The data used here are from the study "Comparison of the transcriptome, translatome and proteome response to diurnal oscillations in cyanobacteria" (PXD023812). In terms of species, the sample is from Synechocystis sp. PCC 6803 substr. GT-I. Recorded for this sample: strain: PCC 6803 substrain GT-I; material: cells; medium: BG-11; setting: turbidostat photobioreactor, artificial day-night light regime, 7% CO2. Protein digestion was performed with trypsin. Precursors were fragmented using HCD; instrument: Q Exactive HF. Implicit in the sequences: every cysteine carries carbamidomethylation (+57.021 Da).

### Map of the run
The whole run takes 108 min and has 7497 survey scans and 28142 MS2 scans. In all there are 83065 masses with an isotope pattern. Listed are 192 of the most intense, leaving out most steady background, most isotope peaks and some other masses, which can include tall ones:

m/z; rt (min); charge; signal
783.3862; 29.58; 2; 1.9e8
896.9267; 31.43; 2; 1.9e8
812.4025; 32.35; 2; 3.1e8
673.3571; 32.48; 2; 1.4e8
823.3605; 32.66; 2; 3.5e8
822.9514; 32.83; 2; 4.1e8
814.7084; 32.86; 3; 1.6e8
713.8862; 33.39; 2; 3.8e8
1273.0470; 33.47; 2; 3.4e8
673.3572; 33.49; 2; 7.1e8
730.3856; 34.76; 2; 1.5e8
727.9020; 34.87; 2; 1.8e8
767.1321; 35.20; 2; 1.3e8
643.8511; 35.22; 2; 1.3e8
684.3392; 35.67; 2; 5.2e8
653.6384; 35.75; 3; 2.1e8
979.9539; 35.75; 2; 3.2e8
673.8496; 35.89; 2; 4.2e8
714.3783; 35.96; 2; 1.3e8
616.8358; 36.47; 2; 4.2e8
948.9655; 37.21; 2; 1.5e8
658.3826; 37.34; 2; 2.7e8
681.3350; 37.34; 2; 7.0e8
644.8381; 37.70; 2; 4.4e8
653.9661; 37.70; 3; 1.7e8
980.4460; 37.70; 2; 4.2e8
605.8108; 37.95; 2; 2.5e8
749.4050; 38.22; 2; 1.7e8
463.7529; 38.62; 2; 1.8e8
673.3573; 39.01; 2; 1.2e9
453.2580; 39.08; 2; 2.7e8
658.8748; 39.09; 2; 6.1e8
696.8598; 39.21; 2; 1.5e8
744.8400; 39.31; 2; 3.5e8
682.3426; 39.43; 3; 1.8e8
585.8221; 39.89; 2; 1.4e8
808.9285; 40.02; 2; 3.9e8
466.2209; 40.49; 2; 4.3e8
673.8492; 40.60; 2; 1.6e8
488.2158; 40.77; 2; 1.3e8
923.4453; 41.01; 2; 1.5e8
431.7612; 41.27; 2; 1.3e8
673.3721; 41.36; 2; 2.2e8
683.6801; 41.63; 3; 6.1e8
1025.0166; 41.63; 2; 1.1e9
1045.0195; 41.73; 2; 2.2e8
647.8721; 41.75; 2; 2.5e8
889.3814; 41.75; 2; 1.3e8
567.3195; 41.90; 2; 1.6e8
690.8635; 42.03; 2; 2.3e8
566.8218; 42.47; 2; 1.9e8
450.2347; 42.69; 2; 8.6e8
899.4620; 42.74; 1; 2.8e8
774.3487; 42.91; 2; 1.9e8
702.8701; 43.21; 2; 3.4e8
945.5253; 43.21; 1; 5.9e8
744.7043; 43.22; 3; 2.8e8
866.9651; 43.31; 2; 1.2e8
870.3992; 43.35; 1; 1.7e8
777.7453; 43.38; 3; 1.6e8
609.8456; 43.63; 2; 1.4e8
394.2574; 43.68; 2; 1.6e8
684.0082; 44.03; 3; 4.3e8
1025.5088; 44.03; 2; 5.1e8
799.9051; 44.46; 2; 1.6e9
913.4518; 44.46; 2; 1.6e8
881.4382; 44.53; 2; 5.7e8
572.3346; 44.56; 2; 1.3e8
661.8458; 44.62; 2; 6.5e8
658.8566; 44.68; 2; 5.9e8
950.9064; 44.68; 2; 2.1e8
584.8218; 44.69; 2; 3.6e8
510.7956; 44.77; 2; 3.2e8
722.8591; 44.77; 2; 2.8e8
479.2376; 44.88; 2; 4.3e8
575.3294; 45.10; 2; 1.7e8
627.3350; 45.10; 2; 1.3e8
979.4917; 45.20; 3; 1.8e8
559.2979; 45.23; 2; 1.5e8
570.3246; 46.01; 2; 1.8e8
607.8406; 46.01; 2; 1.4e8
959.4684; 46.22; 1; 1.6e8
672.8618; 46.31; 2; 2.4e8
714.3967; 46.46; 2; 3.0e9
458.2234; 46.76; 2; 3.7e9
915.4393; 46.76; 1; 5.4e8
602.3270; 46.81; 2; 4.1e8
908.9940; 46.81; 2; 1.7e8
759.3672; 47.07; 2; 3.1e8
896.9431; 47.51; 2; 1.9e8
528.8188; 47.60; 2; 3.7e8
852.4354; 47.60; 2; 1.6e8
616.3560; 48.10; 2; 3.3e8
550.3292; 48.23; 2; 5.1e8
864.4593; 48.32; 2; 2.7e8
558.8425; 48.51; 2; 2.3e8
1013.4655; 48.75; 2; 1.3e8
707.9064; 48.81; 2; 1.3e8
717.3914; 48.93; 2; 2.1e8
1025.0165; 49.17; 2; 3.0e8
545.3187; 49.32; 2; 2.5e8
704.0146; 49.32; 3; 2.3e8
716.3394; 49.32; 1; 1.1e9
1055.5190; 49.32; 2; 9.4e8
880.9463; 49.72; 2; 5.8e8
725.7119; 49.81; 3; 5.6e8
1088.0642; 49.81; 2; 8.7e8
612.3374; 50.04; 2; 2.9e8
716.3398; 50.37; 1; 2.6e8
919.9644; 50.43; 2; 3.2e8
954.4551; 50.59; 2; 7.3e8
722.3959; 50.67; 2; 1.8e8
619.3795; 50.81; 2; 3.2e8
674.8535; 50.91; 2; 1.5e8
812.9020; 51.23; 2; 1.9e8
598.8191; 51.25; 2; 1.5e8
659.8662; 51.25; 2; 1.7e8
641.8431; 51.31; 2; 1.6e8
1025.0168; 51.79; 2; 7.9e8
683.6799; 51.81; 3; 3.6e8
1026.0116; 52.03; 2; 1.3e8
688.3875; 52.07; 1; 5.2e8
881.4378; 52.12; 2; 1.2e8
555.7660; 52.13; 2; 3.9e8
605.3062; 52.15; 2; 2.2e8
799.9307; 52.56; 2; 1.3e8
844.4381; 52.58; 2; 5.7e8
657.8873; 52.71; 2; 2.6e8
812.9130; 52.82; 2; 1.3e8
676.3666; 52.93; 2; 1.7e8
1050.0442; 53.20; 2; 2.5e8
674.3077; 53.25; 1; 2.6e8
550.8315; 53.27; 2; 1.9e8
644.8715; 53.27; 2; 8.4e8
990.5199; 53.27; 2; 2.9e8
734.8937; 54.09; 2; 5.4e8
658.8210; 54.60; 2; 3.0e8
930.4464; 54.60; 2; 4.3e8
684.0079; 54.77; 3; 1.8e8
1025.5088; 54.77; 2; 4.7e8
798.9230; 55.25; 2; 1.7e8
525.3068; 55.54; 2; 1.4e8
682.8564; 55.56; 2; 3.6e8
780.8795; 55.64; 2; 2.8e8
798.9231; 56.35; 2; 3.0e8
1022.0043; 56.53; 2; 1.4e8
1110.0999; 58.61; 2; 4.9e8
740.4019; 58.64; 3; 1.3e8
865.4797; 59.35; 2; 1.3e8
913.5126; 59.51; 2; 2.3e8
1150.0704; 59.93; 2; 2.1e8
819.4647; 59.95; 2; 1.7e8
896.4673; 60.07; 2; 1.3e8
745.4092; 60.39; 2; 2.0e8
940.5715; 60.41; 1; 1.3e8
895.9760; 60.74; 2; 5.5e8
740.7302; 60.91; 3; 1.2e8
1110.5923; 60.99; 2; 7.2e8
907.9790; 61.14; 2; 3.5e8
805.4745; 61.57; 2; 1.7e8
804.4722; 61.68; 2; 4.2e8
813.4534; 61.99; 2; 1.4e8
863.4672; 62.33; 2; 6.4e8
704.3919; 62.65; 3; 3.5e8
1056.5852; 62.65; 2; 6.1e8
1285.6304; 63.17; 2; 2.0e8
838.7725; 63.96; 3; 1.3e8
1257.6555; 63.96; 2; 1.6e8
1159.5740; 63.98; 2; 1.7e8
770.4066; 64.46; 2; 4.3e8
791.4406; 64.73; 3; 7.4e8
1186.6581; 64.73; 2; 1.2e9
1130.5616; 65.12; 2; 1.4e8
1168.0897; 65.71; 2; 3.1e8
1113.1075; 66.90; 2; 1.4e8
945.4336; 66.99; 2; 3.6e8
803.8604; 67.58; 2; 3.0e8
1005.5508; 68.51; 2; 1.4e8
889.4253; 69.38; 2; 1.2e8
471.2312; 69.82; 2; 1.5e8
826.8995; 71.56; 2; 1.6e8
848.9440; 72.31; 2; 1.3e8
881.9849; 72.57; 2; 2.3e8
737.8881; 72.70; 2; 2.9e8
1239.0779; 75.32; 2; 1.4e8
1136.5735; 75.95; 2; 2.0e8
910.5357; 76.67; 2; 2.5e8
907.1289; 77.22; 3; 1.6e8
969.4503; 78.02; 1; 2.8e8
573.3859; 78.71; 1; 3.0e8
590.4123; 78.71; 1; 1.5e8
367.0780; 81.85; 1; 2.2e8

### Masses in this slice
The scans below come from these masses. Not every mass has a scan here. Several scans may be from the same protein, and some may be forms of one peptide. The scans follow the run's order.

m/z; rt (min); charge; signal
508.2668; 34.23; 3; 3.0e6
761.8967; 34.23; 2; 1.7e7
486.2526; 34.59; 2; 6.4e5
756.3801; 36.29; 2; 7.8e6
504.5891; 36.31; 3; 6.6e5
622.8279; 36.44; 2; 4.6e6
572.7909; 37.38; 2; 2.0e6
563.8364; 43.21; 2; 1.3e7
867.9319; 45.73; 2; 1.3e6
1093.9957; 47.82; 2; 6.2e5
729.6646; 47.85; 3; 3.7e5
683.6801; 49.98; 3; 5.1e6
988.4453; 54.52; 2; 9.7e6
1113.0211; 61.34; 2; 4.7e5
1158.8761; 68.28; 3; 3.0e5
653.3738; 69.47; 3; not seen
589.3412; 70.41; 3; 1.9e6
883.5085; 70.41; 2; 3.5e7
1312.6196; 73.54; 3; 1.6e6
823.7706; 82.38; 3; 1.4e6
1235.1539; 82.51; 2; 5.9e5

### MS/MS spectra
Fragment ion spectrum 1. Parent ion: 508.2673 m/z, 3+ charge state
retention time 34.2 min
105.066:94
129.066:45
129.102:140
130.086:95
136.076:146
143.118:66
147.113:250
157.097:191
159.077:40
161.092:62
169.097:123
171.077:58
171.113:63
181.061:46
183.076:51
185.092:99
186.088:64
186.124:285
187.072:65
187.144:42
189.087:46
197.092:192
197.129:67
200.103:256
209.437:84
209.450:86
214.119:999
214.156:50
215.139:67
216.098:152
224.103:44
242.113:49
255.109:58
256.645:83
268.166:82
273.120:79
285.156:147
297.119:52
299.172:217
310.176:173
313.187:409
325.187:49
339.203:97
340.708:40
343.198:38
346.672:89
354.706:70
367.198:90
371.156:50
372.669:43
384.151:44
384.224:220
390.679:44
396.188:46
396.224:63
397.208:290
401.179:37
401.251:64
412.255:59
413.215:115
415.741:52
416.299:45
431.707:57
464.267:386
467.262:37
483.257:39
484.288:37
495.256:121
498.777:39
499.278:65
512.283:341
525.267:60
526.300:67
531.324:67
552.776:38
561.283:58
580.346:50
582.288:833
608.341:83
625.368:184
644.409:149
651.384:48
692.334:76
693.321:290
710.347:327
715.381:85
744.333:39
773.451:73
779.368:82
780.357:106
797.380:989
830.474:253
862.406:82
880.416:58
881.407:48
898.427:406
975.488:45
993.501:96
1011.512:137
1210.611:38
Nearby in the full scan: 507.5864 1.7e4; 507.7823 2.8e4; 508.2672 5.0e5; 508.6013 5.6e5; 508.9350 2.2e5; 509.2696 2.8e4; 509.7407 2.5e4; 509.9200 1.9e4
Proposed sequence: VNVAQLTSQGQSYK
Certainty: near certain, 99%
Close rivals: -
Protein: Membrane protein (pilM, P74186)
Annotation: y1-18 129.102 | y1-17 130.086 | imm Y 136.076 | int. VA-28 143.118 | y1 147.113 | int. TS-28 161.092 | int. TS-18 171.077 | int. VA 171.113 | int. QG 186.088 | a2 186.124 | int. LT-28 187.144 | int. TS 189.087 | b2-17 197.092 | int. LT-18 197.129 | int. AQ 200.103 | b2 214.119 | int. LT 215.139 | int. SQ 216.098 | int. SQG-18 255.109 | int. SQG 273.120 | int. NVA 285.156 | int. VAQ 299.172 | y2 310.176 | b3 313.187 | int. QLT-18 325.187 | int. QLT 343.198 | y6-18^2 346.672 | b4-17 367.198 | b4 384.224 | y7-17^2 390.679 | y3 397.208 | int. SQGQ 401.179 | int. VAQL 412.255 | int. NVAQ 413.215 | a5 484.288 | b5-17 495.256 | b5 512.283 | y4 525.267 | y10-18^2 561.283 | y5 582.288 | b6-17 608.341 | b6 625.368 | y6-18 692.334 | y6-17 693.321 | y6 710.347 | y7-18 779.368 | y7-17 780.357 | y7 797.380 | y8-18 880.416 | y8-17 881.407 | y8 898.427 | y9-18 993.501 | y9 1011.512 | y11 1210.611

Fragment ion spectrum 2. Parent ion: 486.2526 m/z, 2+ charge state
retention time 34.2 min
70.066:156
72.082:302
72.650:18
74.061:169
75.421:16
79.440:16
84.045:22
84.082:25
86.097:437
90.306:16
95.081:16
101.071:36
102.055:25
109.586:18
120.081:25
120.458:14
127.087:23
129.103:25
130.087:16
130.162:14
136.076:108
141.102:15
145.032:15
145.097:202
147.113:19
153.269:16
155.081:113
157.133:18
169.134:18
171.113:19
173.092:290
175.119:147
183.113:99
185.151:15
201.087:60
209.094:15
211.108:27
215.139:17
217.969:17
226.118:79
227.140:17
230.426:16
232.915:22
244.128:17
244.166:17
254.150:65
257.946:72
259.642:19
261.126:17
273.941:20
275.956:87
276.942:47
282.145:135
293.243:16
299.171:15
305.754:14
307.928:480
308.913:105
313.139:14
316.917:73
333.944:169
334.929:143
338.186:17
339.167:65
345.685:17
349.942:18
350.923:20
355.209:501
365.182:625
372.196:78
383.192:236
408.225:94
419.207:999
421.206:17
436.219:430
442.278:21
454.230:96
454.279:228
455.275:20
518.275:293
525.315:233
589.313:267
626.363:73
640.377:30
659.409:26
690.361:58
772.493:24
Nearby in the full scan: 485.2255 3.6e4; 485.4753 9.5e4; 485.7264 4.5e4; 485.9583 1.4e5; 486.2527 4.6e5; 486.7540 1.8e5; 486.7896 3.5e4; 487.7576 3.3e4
Proposed sequence: [Gln->pyro-Glu]-QVATAVPM[Oxidation]R
Certainty: near certain, 99%
Close rivals: -
Protein: Membrane protein (pilM, P74186)
Annotation: imm P 70.066 | imm V 72.082 | imm T 74.061 | a1 84.045 | imm Q 101.071 | int. AT-28 145.097 | int. AT-18 155.081 | int. VA 171.113 | int. AT 173.092 | y1 175.119 | a2 183.113 | b2 211.108 | int. ATA-18 226.118 | int. ATA 244.128 | a3 254.150 | y4^2 259.642 | b3 282.145 | y6^2 345.685 | y3-64 355.209 | b4-18 365.182 | y7-18^2 372.196 | b4 383.192 | y3 419.207 | b5-18 436.219 | b5 454.230 | y4-64 454.279 | y4 518.275 | y5-64 525.315 | y5 589.313 | y6-64 626.363 | y6 690.361

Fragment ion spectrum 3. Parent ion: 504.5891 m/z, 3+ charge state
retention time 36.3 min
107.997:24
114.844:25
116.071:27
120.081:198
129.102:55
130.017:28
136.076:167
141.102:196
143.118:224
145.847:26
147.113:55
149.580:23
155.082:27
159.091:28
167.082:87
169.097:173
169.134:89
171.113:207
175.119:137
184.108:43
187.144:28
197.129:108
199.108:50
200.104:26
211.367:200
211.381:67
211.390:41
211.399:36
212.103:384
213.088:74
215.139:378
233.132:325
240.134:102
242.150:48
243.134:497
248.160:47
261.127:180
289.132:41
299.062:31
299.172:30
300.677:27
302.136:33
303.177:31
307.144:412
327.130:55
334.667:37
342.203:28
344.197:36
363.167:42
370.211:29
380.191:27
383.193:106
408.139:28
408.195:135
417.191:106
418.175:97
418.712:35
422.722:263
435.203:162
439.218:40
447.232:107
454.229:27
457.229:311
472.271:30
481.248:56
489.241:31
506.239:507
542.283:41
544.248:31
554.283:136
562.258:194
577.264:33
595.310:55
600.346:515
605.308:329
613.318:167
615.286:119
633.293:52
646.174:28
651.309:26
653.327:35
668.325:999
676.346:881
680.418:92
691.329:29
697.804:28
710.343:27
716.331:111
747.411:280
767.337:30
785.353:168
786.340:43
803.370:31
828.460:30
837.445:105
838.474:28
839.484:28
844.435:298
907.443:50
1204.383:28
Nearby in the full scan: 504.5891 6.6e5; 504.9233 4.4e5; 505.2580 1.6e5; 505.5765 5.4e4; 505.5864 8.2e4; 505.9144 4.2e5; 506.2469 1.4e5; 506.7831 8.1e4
Proposed sequence: LEVDPNPAAVAQCK
Certainty: near certain, 99%
Close rivals: -
Protein: Thioredoxin-like protein slr1139 (slr1139, P73263)
Annotation: y1-18 129.102 | int. PA-28 141.102 | int. AV-28 143.118 | y1 147.113 | int. PA 169.097 | int. AV 171.113 | int. PN-28 184.108 | int. AQ 200.104 | int. PN 212.103 | int. DP 213.088 | a2 215.139 | int. PAA 240.134 | int. AAV 242.150 | b2 243.134 | y2-18 289.132 | int. VAQ 299.172 | y2 307.144 | int. DPN 327.130 | b3 342.203 | int. AVAQ 370.211 | int. PNPA 380.191 | y3-18 417.191 | y3-17 418.175 | y8^2 422.722 | y3 435.203 | b4-18 439.218 | b4 457.229 | y4 506.239 | b5 554.283 | y11-17^2 577.264 | y5 605.308 | b6 668.325 | y6 676.346 | y13-17^2 691.329 | y8 844.435

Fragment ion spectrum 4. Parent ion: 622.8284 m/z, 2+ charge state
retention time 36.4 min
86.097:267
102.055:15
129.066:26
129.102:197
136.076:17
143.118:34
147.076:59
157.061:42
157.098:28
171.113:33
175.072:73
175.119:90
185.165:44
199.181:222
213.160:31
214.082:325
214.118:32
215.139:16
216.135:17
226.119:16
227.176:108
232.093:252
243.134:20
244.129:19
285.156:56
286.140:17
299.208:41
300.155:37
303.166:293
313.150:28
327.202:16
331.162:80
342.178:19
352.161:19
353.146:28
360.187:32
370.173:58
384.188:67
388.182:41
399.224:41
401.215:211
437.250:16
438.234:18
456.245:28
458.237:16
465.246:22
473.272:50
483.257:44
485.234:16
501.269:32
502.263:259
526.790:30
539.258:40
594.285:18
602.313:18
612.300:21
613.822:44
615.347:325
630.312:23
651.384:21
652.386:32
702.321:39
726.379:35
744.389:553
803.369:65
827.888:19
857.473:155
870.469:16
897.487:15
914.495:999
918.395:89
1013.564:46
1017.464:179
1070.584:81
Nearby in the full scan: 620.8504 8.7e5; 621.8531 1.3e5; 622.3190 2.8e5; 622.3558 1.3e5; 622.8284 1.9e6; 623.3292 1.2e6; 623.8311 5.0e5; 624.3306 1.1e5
Proposed sequence: SSGVGLEITPER
Certainty: near certain, 99%
Close rivals: -
Protein: Membrane protein (pilM, P74186)
Annotation: imm L/I 86.097 | imm E 102.055 | int. GV-28 129.102 | int. GL-28 143.118 | a2 147.076 | b2-18 157.061 | int. GV 157.098 | int. GL 171.113 | b2 175.072 | y1 175.119 | b3-18 214.082 | int. GVG 214.118 | int. IT 215.139 | int. SGV-18 226.119 | b3 232.093 | int. LE 243.134 | int. SGV 244.129 | int. GLE 300.155 | a4 303.166 | b4-18 313.150 | int. GVGL 327.202 | b4 331.162 | a5 360.187 | b5-18 370.173 | y3-17 384.188 | b5 388.182 | int. VGLE 399.224 | y3 401.215 | a6 473.272 | b6-18 483.257 | y4-17 485.234 | b6 501.269 | y4 502.263 | y10-18^2 526.790 | a7 602.313 | b7-18 612.300 | p-18^2 613.822 | y5 615.347 | b7 630.312 | y6-18 726.379 | y6 744.389 | y7 857.473 | y8 914.495 | y9 1013.564 | y10 1070.584
Further peaks fit a co-eluting peptide: IIVDTYGGYSR/2 at m/z 622.32, with b2 227.176 | y5 539.258 | y6 702.321 | y7 803.369 | y8 918.395 | y9 1017.464

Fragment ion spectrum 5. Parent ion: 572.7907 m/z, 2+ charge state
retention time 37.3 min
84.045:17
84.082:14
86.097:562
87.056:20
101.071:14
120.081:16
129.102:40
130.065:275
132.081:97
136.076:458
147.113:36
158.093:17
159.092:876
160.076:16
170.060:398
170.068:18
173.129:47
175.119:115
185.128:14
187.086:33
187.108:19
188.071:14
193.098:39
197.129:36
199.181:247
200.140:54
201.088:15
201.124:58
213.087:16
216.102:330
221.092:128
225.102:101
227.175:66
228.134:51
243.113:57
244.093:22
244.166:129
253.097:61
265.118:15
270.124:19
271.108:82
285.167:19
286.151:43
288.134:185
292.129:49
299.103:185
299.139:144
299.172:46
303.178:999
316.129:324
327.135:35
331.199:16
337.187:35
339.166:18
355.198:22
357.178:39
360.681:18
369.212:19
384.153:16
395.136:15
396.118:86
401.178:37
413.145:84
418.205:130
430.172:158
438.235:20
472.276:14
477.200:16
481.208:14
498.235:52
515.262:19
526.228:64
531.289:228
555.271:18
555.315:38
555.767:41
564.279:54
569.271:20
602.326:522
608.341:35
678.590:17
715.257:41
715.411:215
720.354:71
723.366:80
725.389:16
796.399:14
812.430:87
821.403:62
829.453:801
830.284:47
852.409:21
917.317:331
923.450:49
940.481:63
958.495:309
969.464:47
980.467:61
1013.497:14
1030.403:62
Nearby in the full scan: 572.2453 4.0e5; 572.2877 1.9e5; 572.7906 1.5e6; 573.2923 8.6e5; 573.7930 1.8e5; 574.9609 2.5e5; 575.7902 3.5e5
Proposed sequence: WENLAIDQR
Certainty: near certain, 99%
Close rivals: -
Protein: Thylakoid membrane protein slr1949 (slr1949, P74511)
Annotation: imm E-18 84.045 | imm L/I 86.097 | imm N 87.056 | imm Q 101.071 | y1-17 158.093 | imm W 159.092 | y1 175.119 | int. LA 185.128 | int. NL-28 200.140 | int. NL 228.134 | int. EN 244.093 | y2-18 285.167 | y2-17 286.151 | a2 288.134 | int. NLA 299.172 | y2 303.178 | b2 316.129 | int. ENL-18 339.166 | int. ENL 357.178 | y3-17 401.178 | b3-17 413.145 | y3 418.205 | b3 430.172 | b4-17 526.228 | y4 531.289 | p-17^2 564.279 | y5 602.326 | y6 715.411 | y7-17 812.430 | y7 829.453 | y8-18 940.481 | y8 958.495

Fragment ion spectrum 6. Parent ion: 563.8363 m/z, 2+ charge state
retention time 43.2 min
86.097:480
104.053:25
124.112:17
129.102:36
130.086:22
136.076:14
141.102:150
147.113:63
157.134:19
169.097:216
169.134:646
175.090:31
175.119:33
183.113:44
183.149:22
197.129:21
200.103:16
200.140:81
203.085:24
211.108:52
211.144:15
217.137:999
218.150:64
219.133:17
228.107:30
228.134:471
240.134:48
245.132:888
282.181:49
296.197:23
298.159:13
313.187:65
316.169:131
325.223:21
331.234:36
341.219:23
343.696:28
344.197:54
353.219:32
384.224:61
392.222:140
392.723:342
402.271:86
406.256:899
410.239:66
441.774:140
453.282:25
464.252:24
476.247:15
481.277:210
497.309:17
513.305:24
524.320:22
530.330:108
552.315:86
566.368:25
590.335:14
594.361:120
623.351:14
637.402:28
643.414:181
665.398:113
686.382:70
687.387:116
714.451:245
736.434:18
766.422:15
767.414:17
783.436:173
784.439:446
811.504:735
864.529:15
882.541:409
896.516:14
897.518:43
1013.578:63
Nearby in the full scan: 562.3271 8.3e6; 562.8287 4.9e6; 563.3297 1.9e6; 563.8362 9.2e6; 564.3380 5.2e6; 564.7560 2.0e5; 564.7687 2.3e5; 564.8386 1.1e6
Proposed sequence: LMAPAIQAIAK
Certainty: near certain, 99%
Close rivals: -
Protein: Thioredoxin-like protein slr1139 (slr1139, P73263)
Annotation: imm L/I 86.097 | imm M 104.053 | y1-18 129.102 | y1-17 130.086 | int. AP-28 141.102 | y1 147.113 | int. AP 169.097 | int. MA-28 175.090 | int. QA 200.103 | y2-18 200.140 | int. MA 203.085 | a2 217.137 | y2 218.150 | int. APA 240.134 | b2 245.132 | int. PAI 282.181 | b3-18 298.159 | int. AIQ 313.187 | b3 316.169 | y3 331.234 | int. APAI 353.219 | int. AIQA 384.224 | y4 402.271 | y8^2 406.256 | int. PAIQ 410.239 | y9^2 441.774 | int. PAIQA 481.277 | y5-17 513.305 | y5 530.330 | int. PAIQAI 594.361 | y6 643.414 | y7 714.451 | y8 811.504 | y9 882.541 | y10 1013.578
Further peaks fit a co-eluting peptide: LNIPPLTAER/2 at m/z 562.33, with y1 175.119 | b2 228.134 | b3 341.219 | y4 476.247 | y6 686.382 | y7 783.436 | y8 896.516

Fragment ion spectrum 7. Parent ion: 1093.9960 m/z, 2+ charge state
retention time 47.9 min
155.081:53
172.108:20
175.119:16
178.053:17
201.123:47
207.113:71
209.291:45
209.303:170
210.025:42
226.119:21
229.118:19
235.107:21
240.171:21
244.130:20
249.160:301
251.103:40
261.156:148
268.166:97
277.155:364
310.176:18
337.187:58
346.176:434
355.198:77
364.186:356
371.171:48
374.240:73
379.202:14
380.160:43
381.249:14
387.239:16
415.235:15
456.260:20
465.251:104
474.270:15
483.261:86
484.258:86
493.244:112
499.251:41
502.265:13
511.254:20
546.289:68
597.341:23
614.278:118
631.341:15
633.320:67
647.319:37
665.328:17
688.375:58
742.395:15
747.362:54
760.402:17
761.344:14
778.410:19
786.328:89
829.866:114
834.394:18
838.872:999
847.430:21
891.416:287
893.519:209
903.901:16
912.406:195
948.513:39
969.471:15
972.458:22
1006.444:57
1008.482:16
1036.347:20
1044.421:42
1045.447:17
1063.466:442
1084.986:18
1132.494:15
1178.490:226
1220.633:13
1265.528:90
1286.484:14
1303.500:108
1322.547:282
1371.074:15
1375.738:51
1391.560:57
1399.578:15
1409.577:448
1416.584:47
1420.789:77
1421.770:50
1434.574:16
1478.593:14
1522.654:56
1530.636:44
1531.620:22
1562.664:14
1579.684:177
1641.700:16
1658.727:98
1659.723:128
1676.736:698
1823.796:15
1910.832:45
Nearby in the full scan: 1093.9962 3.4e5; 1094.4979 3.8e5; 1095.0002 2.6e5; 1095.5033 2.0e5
Proposed sequence: IYSFPGLSGSN[Deamidated]GN[Deamidated]GSNSGDINK
Certainty: near certain, 99%
Close rivals: -
Protein: Flotillin family inner membrane protein sll1021 (sll1021, P72929)
Annotation: int. PG 155.081 | int. LS 201.123 | int. SF-28 207.113 | int. DI 229.118 | int. SF 235.107 | y2-17 244.130 | a2 249.160 | int. YS 251.103 | y2 261.156 | int. PGL 268.166 | b2 277.155 | b3-18 346.176 | int. PGLS 355.198 | b3 364.186 | y3 374.240 | int. FPGL 415.235 | a4 483.261 | b4-18 493.244 | int. PGLSGS 499.251 | b4 511.254 | y5 546.289 | y6 633.320 | b6-18 647.319 | b6 665.328 | y7 747.362 | b7-18 760.402 | b7 778.410 | y18-18^2 829.866 | y8 834.394 | y18^2 838.872 | b8-18 847.430 | y9 891.416 | y19-17^2 903.901 | y19^2 912.406 | y10 1006.444 | y11-18 1045.447 | y11 1063.466 | p-18^2 1084.986 | y12 1178.490 | y13 1265.528 | y14 1322.547 | y15-18 1391.560 | y15 1409.577 | y16 1522.654 | y17-17 1562.664 | y17 1579.684 | b17 1641.700 | y18-18 1658.727 | y18-17 1659.723 | y18 1676.736 | y19 1823.796 | y20 1910.832

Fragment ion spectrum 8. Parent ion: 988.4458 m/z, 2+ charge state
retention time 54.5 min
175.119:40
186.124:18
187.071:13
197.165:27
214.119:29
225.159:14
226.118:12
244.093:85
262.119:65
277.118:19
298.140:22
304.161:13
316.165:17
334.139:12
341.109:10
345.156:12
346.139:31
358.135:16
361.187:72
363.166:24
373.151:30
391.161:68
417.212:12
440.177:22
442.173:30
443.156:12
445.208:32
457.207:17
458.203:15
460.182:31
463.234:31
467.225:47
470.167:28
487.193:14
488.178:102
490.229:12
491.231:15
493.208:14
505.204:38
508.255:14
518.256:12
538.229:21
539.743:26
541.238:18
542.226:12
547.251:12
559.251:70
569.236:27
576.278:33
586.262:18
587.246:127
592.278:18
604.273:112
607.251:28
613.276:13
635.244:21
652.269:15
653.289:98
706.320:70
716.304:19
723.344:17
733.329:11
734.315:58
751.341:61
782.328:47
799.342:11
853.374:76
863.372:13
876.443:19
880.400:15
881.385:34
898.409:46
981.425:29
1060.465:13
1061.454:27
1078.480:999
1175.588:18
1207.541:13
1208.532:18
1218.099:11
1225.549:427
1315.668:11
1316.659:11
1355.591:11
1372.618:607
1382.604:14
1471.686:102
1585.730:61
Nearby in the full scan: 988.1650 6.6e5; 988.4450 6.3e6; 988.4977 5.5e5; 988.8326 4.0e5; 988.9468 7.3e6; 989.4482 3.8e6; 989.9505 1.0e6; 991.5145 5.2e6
Proposed sequence: GGEFNVFFPQAEGEYER
Certainty: near certain, 99%
Close rivals: -
Protein: Slr0695 protein (slr0695, P72967)
Annotation: y1 175.119 | int. NV-28 186.124 | int. GE 187.071 | int. NV 214.119 | int. PQ 226.118 | b3 244.093 | int. FN 262.119 | int. EF 277.118 | y2 304.161 | int. GEF 334.139 | int. FNV 361.187 | a4 363.166 | b4-18 373.151 | b4 391.161 | y3 467.225 | b5-18 487.193 | b5-17 488.178 | int. EFNV 490.229 | b5 505.204 | int. FNVF 508.255 | y9^2 539.743 | a6 576.278 | b6-18 586.262 | b6-17 587.246 | b6 604.273 | y10^2 613.276 | y5 653.289 | a7 723.344 | b7-18 733.329 | b7-17 734.315 | b7 751.341 | y6 782.328 | y7 853.374 | b8-18 880.400 | b8-17 881.385 | b8 898.409 | y8 981.425 | y9-18 1060.465 | y9-17 1061.454 | y9 1078.480 | y10-18 1207.541 | y10-17 1208.532 | y10 1225.549 | y11-17 1355.591 | y11 1372.618 | y12 1471.686 | y13 1585.730

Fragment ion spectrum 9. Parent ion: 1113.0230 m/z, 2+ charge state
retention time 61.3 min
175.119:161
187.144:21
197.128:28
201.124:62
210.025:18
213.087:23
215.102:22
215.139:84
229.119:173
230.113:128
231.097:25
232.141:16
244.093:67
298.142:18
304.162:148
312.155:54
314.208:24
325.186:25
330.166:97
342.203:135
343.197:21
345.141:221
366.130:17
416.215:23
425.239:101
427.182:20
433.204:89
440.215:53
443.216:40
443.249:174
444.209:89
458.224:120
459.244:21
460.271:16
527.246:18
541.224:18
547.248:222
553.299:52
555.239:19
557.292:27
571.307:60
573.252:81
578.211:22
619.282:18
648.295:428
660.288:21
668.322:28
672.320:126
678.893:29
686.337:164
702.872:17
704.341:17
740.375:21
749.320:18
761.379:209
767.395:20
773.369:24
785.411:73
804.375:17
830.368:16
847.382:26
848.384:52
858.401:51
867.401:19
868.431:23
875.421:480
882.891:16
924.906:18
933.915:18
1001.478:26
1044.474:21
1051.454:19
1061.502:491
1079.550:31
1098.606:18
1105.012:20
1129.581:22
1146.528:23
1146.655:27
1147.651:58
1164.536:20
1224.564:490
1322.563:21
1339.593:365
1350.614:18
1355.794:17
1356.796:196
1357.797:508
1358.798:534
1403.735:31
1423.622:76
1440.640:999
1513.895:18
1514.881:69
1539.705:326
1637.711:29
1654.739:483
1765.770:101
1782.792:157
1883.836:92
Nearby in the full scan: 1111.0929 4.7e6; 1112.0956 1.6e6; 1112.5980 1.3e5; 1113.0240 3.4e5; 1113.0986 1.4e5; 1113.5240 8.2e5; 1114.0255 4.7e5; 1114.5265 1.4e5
Proposed sequence: LDITQDVTDYWNLTNEER
Certainty: near certain, 99%
Close rivals: -
Protein: Ribonucleoside-diphosphate reductase subunit beta (slr0591, P74732)
Annotation: y1 175.119 | int. IT-28 187.144 | int. IT-18 197.128 | a2 201.124 | int. DV 215.102 | int. IT 215.139 | b2 229.119 | int. TQ 230.113 | int. QD 244.093 | y2 304.162 | int. DIT-18 312.155 | a3 314.208 | int. ITQ-18 325.186 | int. DIT 330.166 | b3 342.203 | int. ITQ 343.197 | int. TQD 345.141 | b4-18 425.239 | y3 433.204 | b4 443.249 | int. TQDV 444.209 | int. DITQ 458.224 | y4 547.248 | b5-18 553.299 | b5 571.307 | y5 648.295 | b6-18 668.322 | b6 686.337 | y6 761.379 | b7-18 767.395 | b7 785.411 | y7-17 858.401 | y7 875.421 | y14-18^2 882.891 | y15-17^2 933.915 | b9 1001.478 | y8-17 1044.474 | y8 1061.502 | b10-18 1146.528 | b10 1164.536 | y9 1224.564 | y10-17 1322.563 | y10 1339.593 | b11 1350.614 | y11-17 1423.622 | y11 1440.640 | y12 1539.705 | y13-17 1637.711 | y13 1654.739 | y14-17 1765.770 | y14 1782.792 | y15 1883.836

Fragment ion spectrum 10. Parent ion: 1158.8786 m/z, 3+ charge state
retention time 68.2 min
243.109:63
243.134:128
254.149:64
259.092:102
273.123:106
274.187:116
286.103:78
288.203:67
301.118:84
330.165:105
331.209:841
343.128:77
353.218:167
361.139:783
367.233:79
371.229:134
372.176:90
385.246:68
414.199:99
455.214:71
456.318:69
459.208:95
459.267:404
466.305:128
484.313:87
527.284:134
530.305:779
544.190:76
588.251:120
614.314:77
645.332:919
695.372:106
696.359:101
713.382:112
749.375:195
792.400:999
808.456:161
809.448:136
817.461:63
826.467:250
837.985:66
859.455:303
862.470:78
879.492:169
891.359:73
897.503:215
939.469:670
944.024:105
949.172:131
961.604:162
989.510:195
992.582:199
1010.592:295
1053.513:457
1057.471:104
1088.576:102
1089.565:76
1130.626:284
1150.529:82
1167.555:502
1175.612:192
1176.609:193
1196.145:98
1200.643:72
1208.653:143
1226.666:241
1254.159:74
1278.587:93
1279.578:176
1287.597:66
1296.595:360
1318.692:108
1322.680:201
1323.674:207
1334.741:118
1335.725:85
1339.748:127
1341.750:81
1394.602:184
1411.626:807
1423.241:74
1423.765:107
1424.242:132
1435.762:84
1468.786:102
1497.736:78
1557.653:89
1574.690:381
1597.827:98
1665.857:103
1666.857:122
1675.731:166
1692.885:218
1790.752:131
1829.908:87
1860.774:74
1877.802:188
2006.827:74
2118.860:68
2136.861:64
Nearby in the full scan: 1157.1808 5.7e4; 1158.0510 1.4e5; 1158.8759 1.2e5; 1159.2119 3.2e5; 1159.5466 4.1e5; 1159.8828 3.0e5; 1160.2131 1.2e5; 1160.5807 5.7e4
Proposed sequence: VGLTLN[Deamidated]NIAISEIEESDTYDENNFFDAQGVR
Certainty: toss-up, 50%
Close rivals: VGLTLNN[Deamidated]IAISEIEESDTYDENNFFDAQGVR - toss-up, 45%
Protein: Flotillin family inner membrane protein sll1021 (sll1021, P72929)
Annotation (first sequence): int. EI 243.134 | int. EE 259.092 | y2 274.187 | int. TLN[Deamidated] 330.165 | y3 331.209 | b4-18 353.218 | b4 371.229 | int. EIE 372.176 | int. GLTL 385.246 | int. N[Deamidated]NIA 414.199 | a5 456.318 | int. SEIE 459.208 | y4 459.267 | b5-18 466.305 | b5 484.313 | y5 530.305 | y6 645.332 | b7-18 695.372 | b7-17 696.359 | b7 713.382 | y7 792.400 | b8-18 808.456 | b8-17 809.448 | b8 826.467 | b9-18 879.492 | b9 897.503 | y8 939.469 | b10-18 992.582 | b10 1010.592 | y9 1053.513 | y10-17 1150.529 | y10 1167.555 | b12-18 1208.653 | b12 1226.666 | y11-18 1278.587 | y11-17 1279.578 | y11 1296.595 | b13 1339.748 | y12-17 1394.602 | y12 1411.626 | b14 1468.786 | y13-17 1557.653 | y13 1574.690 | b15 1597.827 | b16-18 1666.857 | y14 1675.731 | y15 1790.752 | y16-17 1860.774 | y16 1877.802 | y17 2006.827 | y18-17 2118.860

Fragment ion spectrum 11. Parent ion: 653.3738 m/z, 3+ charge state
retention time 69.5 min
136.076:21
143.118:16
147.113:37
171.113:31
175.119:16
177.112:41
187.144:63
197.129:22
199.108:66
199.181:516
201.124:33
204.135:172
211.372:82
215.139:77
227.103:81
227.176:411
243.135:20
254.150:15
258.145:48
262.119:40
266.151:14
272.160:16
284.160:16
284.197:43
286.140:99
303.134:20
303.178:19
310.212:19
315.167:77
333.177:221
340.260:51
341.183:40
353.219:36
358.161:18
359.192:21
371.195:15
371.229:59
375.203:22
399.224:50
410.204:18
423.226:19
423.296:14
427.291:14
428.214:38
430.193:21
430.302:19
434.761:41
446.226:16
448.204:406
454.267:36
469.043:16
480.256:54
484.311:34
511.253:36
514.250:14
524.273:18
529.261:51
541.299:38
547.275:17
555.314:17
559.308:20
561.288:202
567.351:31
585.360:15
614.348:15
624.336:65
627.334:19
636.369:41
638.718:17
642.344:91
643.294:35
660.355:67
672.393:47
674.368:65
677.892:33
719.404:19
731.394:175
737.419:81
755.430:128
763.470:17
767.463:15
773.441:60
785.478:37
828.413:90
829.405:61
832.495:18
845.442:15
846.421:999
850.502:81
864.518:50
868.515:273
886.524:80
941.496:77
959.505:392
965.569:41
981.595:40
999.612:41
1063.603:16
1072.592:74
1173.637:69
Proposed sequence: LLLSTSGLTLLN[Deamidated]GLLN[Deamidated]EGK
Certainty: near certain, 98%
Close rivals: -
Protein: Flotillin family inner membrane protein sll1021 (sll1021, P72929)
Annotation: int. GL-28 143.118 | y1 147.113 | int. GL 171.113 | int. LT-28 187.144 | int. LT-18 197.129 | a2 199.181 | int. LS 201.124 | y2 204.135 | int. LT 215.139 | b2 227.176 | int. GLT-18 254.150 | int. SGL 258.145 | int. GLT 272.160 | int. GLL 284.197 | int. LN[Deamidated]G 286.140 | y3-18 315.167 | y3 333.177 | b3 340.260 | int. LN[Deamidated]E 358.161 | int. TSGL 359.192 | int. LLN[Deamidated]G 399.224 | b4 427.291 | y4-18 430.193 | y4 448.204 | y9^2 480.256 | y5 561.288 | b7 672.393 | y6 674.368 | y7 731.394 | b8-18 767.463 | b8 785.478 | y8-18 828.413 | y8 846.421 | b9-18 868.515 | b9 886.524 | y9-18 941.496 | y9 959.505 | b10-18 981.595 | b10 999.612 | y10 1072.592 | y11 1173.637

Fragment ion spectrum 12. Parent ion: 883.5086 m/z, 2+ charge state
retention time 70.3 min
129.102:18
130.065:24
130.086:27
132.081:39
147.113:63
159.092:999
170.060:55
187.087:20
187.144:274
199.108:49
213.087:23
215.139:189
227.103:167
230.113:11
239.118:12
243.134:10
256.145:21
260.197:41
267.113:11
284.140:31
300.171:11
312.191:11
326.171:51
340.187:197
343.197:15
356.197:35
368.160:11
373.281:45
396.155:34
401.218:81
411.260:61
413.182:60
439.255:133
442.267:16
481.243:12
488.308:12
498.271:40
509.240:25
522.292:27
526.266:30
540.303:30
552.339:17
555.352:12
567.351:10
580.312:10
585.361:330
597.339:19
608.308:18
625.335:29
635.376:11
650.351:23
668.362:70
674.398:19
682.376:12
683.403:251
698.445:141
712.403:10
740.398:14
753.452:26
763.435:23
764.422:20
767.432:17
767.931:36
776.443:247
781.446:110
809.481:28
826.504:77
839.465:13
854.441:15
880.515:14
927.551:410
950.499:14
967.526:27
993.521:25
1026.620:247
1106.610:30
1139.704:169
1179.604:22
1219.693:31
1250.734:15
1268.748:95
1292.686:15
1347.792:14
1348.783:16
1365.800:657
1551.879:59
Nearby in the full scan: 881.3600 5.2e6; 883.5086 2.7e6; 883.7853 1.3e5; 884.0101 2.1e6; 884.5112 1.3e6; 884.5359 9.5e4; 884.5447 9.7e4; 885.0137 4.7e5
Proposed sequence: TIWPELVTQLPDLIK
Certainty: near certain, 99%
Close rivals: -
Protein: Flotillin family inner membrane protein sll1021 (sll1021, P72929)
Annotation: y1-18 129.102 | y1-17 130.086 | y1 147.113 | imm W 159.092 | a2 187.144 | int. PE-28 199.108 | int. PD 213.087 | b2 215.139 | int. PE 227.103 | int. TQ 230.113 | int. EL 243.134 | int. WP-28 256.145 | y2 260.197 | int. WP 284.140 | int. IW 300.171 | int. LPD 326.171 | int. PEL 340.187 | int. TQL 343.197 | y3 373.281 | b3 401.218 | int. WPE 413.182 | int. PELV 439.255 | int. LVTQ 442.267 | y4 488.308 | b4 498.271 | int. IWPE 526.266 | int. PELVT 540.303 | y5-18 567.351 | y5 585.361 | int. PELVTQ 668.362 | y12-18^2 674.398 | y12^2 683.403 | y6 698.445 | a6 712.403 | b6 740.398 | y13-18^2 767.432 | y13-17^2 767.931 | y13^2 776.443 | y7-17 809.481 | y7 826.504 | b7 839.465 | y8 927.551 | y9 1026.620 | y10 1139.704 | y11-18 1250.734 | y11 1268.748 | y12-18 1347.792 | y12-17 1348.783 | y12 1365.800 | y13 1551.879

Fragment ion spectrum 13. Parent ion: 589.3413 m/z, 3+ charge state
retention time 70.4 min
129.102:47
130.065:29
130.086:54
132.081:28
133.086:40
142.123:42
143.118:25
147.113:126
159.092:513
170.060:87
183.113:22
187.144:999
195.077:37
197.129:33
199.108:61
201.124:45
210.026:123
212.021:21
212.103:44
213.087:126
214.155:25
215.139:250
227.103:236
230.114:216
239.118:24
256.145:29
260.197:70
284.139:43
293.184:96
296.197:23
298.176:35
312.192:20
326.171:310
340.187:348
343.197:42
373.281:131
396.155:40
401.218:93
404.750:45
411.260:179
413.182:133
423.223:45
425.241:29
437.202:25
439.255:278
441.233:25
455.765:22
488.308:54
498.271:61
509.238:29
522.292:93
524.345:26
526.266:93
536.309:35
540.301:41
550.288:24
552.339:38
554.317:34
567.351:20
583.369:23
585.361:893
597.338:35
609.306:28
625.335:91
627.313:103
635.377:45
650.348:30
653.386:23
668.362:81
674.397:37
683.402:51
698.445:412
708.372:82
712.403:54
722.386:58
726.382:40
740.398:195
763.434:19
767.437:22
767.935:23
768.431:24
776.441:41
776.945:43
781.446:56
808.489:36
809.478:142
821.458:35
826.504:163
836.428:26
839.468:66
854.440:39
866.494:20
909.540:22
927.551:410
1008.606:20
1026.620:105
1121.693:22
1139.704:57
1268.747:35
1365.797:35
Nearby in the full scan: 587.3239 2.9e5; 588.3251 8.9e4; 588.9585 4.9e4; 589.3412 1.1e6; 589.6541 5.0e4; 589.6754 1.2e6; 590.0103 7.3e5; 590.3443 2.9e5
Same neutral mass as scan 12, at another charge and at about the same time. Shared peaks include scan 12's y7, y8, y9, y10, y11, y12, y12^2 and y13^2.
Proposed sequence: TIWPELVTQLPDLIK
Certainty: near certain, 99%
Close rivals: -
Protein: Flotillin family inner membrane protein sll1021 (sll1021, P72929)
Annotation: y1-18 129.102 | y1-17 130.086 | y1 147.113 | imm W 159.092 | int. VT-18 183.113 | y3^2 187.144 | b2-18 197.129 | int. PE-28 199.108 | int. VT 201.124 | int. TQ-18 212.103 | int. PD 213.087 | b2 215.139 | int. PE 227.103 | int. TQ 230.114 | int. WP-28 256.145 | y2 260.197 | int. WP 284.139 | y5^2 293.184 | int. LPD 326.171 | int. PEL 340.187 | int. TQL 343.197 | y3 373.281 | b3 401.218 | y7-18^2 404.750 | int. WPE 413.182 | int. PELV 439.255 | y8-17^2 455.765 | y4 488.308 | b4 498.271 | int. IWPE 526.266 | int. PELVT 540.301 | y5-18 567.351 | y5 585.361 | b5-18 609.306 | b5 627.313 | int. PELVTQ 668.362 | y12-18^2 674.397 | y12^2 683.402 | y6 698.445 | a6 712.403 | b6-18 722.386 | b6 740.398 | y13-18^2 767.437 | y13-17^2 767.935 | y13-17^2+i 768.431 | y13^2 776.441 | y13^2+i 776.945 | y7-18 808.489 | y7-17 809.478 | b7-18 821.458 | y7 826.504 | b7 839.468 | y8-18 909.540 | y8 927.551 | y9-18 1008.606 | y9 1026.620 | y10-18 1121.693 | y10 1139.704 | y11 1268.747 | y12 1365.797

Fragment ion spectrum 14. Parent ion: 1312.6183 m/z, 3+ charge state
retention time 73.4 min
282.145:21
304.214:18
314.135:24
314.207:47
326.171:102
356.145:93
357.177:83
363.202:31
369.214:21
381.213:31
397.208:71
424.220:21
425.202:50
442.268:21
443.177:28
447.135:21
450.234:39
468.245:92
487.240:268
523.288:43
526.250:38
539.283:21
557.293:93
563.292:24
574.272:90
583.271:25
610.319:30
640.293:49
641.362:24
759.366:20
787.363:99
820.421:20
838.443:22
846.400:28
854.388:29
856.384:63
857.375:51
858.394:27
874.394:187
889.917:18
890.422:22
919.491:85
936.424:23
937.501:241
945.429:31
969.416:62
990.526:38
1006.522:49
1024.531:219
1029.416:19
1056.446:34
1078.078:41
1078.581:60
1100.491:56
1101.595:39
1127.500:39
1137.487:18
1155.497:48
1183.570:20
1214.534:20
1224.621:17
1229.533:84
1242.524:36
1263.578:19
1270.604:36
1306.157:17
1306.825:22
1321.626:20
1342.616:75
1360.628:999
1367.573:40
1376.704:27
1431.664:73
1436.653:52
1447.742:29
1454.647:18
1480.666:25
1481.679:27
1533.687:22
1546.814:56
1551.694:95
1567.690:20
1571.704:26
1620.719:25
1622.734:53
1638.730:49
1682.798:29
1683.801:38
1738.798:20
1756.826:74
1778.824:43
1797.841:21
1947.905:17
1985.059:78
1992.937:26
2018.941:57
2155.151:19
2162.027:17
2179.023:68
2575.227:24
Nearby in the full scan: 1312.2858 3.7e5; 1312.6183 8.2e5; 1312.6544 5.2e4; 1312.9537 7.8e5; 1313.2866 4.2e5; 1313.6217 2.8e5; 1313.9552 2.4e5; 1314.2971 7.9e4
Proposed sequence: SLLQDPPSVSPPSAAVSEDDWPDLAPPTETNFSPEEI as its M+1 isotope
Certainty: very likely, 90%
Close rivals: -
Protein: Flotillin family inner membrane protein sll1021 (sll1021, P72929)
Annotation: int. PPS 282.145 | int. SPE 314.135 | b3 314.207 | int. PDL 326.171 | int. PEE 356.145 | int. LQD 357.177 | int. PPSV 381.213 | int. PDLA 397.208 | int. PPSAA 424.220 | int. PPTE 425.202 | b4 442.268 | int. SPEE 443.177 | int. SEDD 447.135 | int. PPSVS 468.245 | y4 487.240 | int. PPSAAV 523.288 | int. PPTET 526.250 | b5-18 539.283 | b5 557.293 | y5 574.272 | int. PPTETN 640.293 | b8-18 820.421 | b9-18 919.491 | y8 936.424 | b9 937.501 | b10-18 1006.522 | b10 1024.531 | y11 1263.578 | y12-18 1342.616 | y12 1360.628 | b14 1376.704 | y13 1431.664 | b15 1447.742 | b16 1546.814 | y16 1756.826 | b20 1992.937 | b21 2179.023 | b25 2575.227

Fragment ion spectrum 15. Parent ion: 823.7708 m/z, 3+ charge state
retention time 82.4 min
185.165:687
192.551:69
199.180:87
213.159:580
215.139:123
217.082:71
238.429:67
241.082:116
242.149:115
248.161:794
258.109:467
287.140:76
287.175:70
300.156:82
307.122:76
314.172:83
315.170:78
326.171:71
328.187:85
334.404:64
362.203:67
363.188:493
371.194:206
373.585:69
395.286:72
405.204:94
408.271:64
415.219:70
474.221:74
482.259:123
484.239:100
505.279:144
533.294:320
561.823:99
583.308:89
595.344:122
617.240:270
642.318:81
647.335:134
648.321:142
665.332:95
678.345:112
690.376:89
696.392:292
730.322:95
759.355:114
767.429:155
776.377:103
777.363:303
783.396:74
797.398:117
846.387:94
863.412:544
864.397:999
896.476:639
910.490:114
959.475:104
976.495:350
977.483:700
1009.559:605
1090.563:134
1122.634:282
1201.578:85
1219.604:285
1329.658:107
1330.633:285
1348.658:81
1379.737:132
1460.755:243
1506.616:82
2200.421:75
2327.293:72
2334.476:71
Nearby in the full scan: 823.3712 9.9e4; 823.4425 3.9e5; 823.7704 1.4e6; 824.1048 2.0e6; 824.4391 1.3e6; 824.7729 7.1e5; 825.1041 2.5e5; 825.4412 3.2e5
Proposed sequence: IVDSPALAEIIQELLSEN[Deamidated]GIN[Deamidated]TK
Certainty: near certain, 98%
Close rivals: -
Protein: Membrane protein (pilM, P74186)
Annotation: a2 185.165 | b2 213.159 | int. SE 217.082 | int. IQ 242.149 | y2 248.161 | int. QE 258.109 | int. LAE 314.172 | b3 328.187 | y3 363.188 | int. IQE 371.194 | b4 415.219 | int. PALAE 482.259 | y5 533.294 | b6 583.308 | int. PALAEI 595.344 | y6 648.321 | y12-18^2 665.332 | b7 696.392 | y7-18 759.355 | b8 767.429 | y7 777.363 | y8-18 846.387 | y8 864.397 | b9 896.476 | y9-18 959.475 | y9 977.483 | b10 1009.559 | y10 1090.563 | b11 1122.634 | y11 1219.604 | y12-18 1329.658 | y12-17 1330.633 | b13 1379.737 | y13 1460.755

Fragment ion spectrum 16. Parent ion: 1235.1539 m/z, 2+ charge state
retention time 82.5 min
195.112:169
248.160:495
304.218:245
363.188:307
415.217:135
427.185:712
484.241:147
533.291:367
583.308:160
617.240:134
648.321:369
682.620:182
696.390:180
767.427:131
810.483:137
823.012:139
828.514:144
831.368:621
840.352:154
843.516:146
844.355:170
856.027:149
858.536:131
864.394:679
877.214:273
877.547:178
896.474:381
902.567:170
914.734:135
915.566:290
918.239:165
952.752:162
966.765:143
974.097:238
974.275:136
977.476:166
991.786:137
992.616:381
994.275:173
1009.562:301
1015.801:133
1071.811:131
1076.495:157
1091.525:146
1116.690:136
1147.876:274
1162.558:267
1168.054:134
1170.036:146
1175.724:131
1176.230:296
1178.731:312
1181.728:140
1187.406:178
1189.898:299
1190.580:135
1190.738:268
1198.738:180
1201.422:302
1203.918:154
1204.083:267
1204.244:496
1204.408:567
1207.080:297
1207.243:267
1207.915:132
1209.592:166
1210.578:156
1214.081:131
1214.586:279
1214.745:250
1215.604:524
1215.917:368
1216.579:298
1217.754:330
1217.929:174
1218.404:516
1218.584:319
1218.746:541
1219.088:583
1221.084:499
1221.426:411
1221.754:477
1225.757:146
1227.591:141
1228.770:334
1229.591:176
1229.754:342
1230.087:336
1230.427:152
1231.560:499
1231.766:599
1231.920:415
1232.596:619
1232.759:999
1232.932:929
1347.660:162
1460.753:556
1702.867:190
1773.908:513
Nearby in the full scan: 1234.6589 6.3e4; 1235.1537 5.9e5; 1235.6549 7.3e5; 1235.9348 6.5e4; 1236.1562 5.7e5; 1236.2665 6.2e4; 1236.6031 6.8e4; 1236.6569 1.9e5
The same neutral mass as scan 15, at another charge and at about the same time. Shared peaks include scan 15's b10, y2, y3, y5, y6, y8, y9 and y13.
Proposed sequence: IVDSPALAEIIQELLSEN[Deamidated]GIN[Deamidated]TK
Certainty: near certain, 99%
Close rivals: -
Protein: Membrane protein (pilM, P74186)
Annotation: y2 248.160 | y3 363.188 | b4 415.217 | y5 533.291 | b6 583.308 | y6 648.321 | b7 696.390 | b8 767.427 | y8 864.394 | b9 896.474 | y9 977.476 | b10 1009.562 | y12 1347.660 | y13 1460.753 | y15 1702.867 | y16 1773.908

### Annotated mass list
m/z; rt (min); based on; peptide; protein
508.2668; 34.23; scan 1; VNVAQLTSQGQSYK; pilM
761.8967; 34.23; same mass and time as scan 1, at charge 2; VNVAQLTSQGQSYK; pilM
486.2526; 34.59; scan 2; [Gln->pyro-Glu]-QVATAVPM[Oxidation]R; pilM
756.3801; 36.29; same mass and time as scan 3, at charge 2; LEVDPNPAAVAQCK; slr1139
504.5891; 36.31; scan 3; LEVDPNPAAVAQCK; slr1139
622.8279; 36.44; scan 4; SSGVGLEITPER; pilM
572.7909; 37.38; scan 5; WENLAIDQR; slr1949
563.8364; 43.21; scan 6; LMAPAIQAIAK; slr1139
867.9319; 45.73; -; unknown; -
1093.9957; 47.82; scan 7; IYSFPGLSGSN[Deamidated]GN[Deamidated]GSNSGDINK; sll1021
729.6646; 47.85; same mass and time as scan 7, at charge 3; IYSFPGLSGSN[Deamidated]GN[Deamidated]GSNSGDINK; sll1021
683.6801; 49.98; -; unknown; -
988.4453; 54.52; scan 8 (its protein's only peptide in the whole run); GGEFNVFFPQAEGEYER; Slr0695 protein (P72967) (rests on one peptide)
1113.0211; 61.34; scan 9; LDITQDVTDYWNLTNEER; Ribonucleoside-diphosphate reductase subunit beta (P74732)
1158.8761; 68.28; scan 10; VGLTLN[Deamidated]NIAISEIEESDTYDENNFFDAQGVR (site uncertain); sll1021
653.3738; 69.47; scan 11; LLLSTSGLTLLN[Deamidated]GLLN[Deamidated]EGK; sll1021
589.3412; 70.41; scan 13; TIWPELVTQLPDLIK; sll1021
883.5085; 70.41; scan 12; TIWPELVTQLPDLIK; sll1021
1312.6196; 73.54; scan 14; SLLQDPPSVSPPSAAVSEDDWPDLAPPTETNFSPEEI as its M+1 isotope; sll1021
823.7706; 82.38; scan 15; IVDSPALAEIIQELLSEN[Deamidated]GIN[Deamidated]TK; pilM
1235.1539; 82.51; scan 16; IVDSPALAEIIQELLSEN[Deamidated]GIN[Deamidated]TK; pilM

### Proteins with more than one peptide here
- Scans 1, 2, 4, 15 and 16: 4 peptides of Membrane protein (pilM, P74186). These scans cover residues 13-38 and 57-88 of its 367 residues.
- Scans 3 and 6: 2 peptides of Thioredoxin-like protein slr1139 (slr1139, P73263). These scans cover residues 36-46 and 57-70 of its 109 residues.
- Scans 7, 10, 11, 12, 13 and 14: 5 peptides of Flotillin family inner membrane protein sll1021 (sll1021, P72929). These scans cover residues 231-261, 559-573, 587-627 and 637-673 of its 673 residues.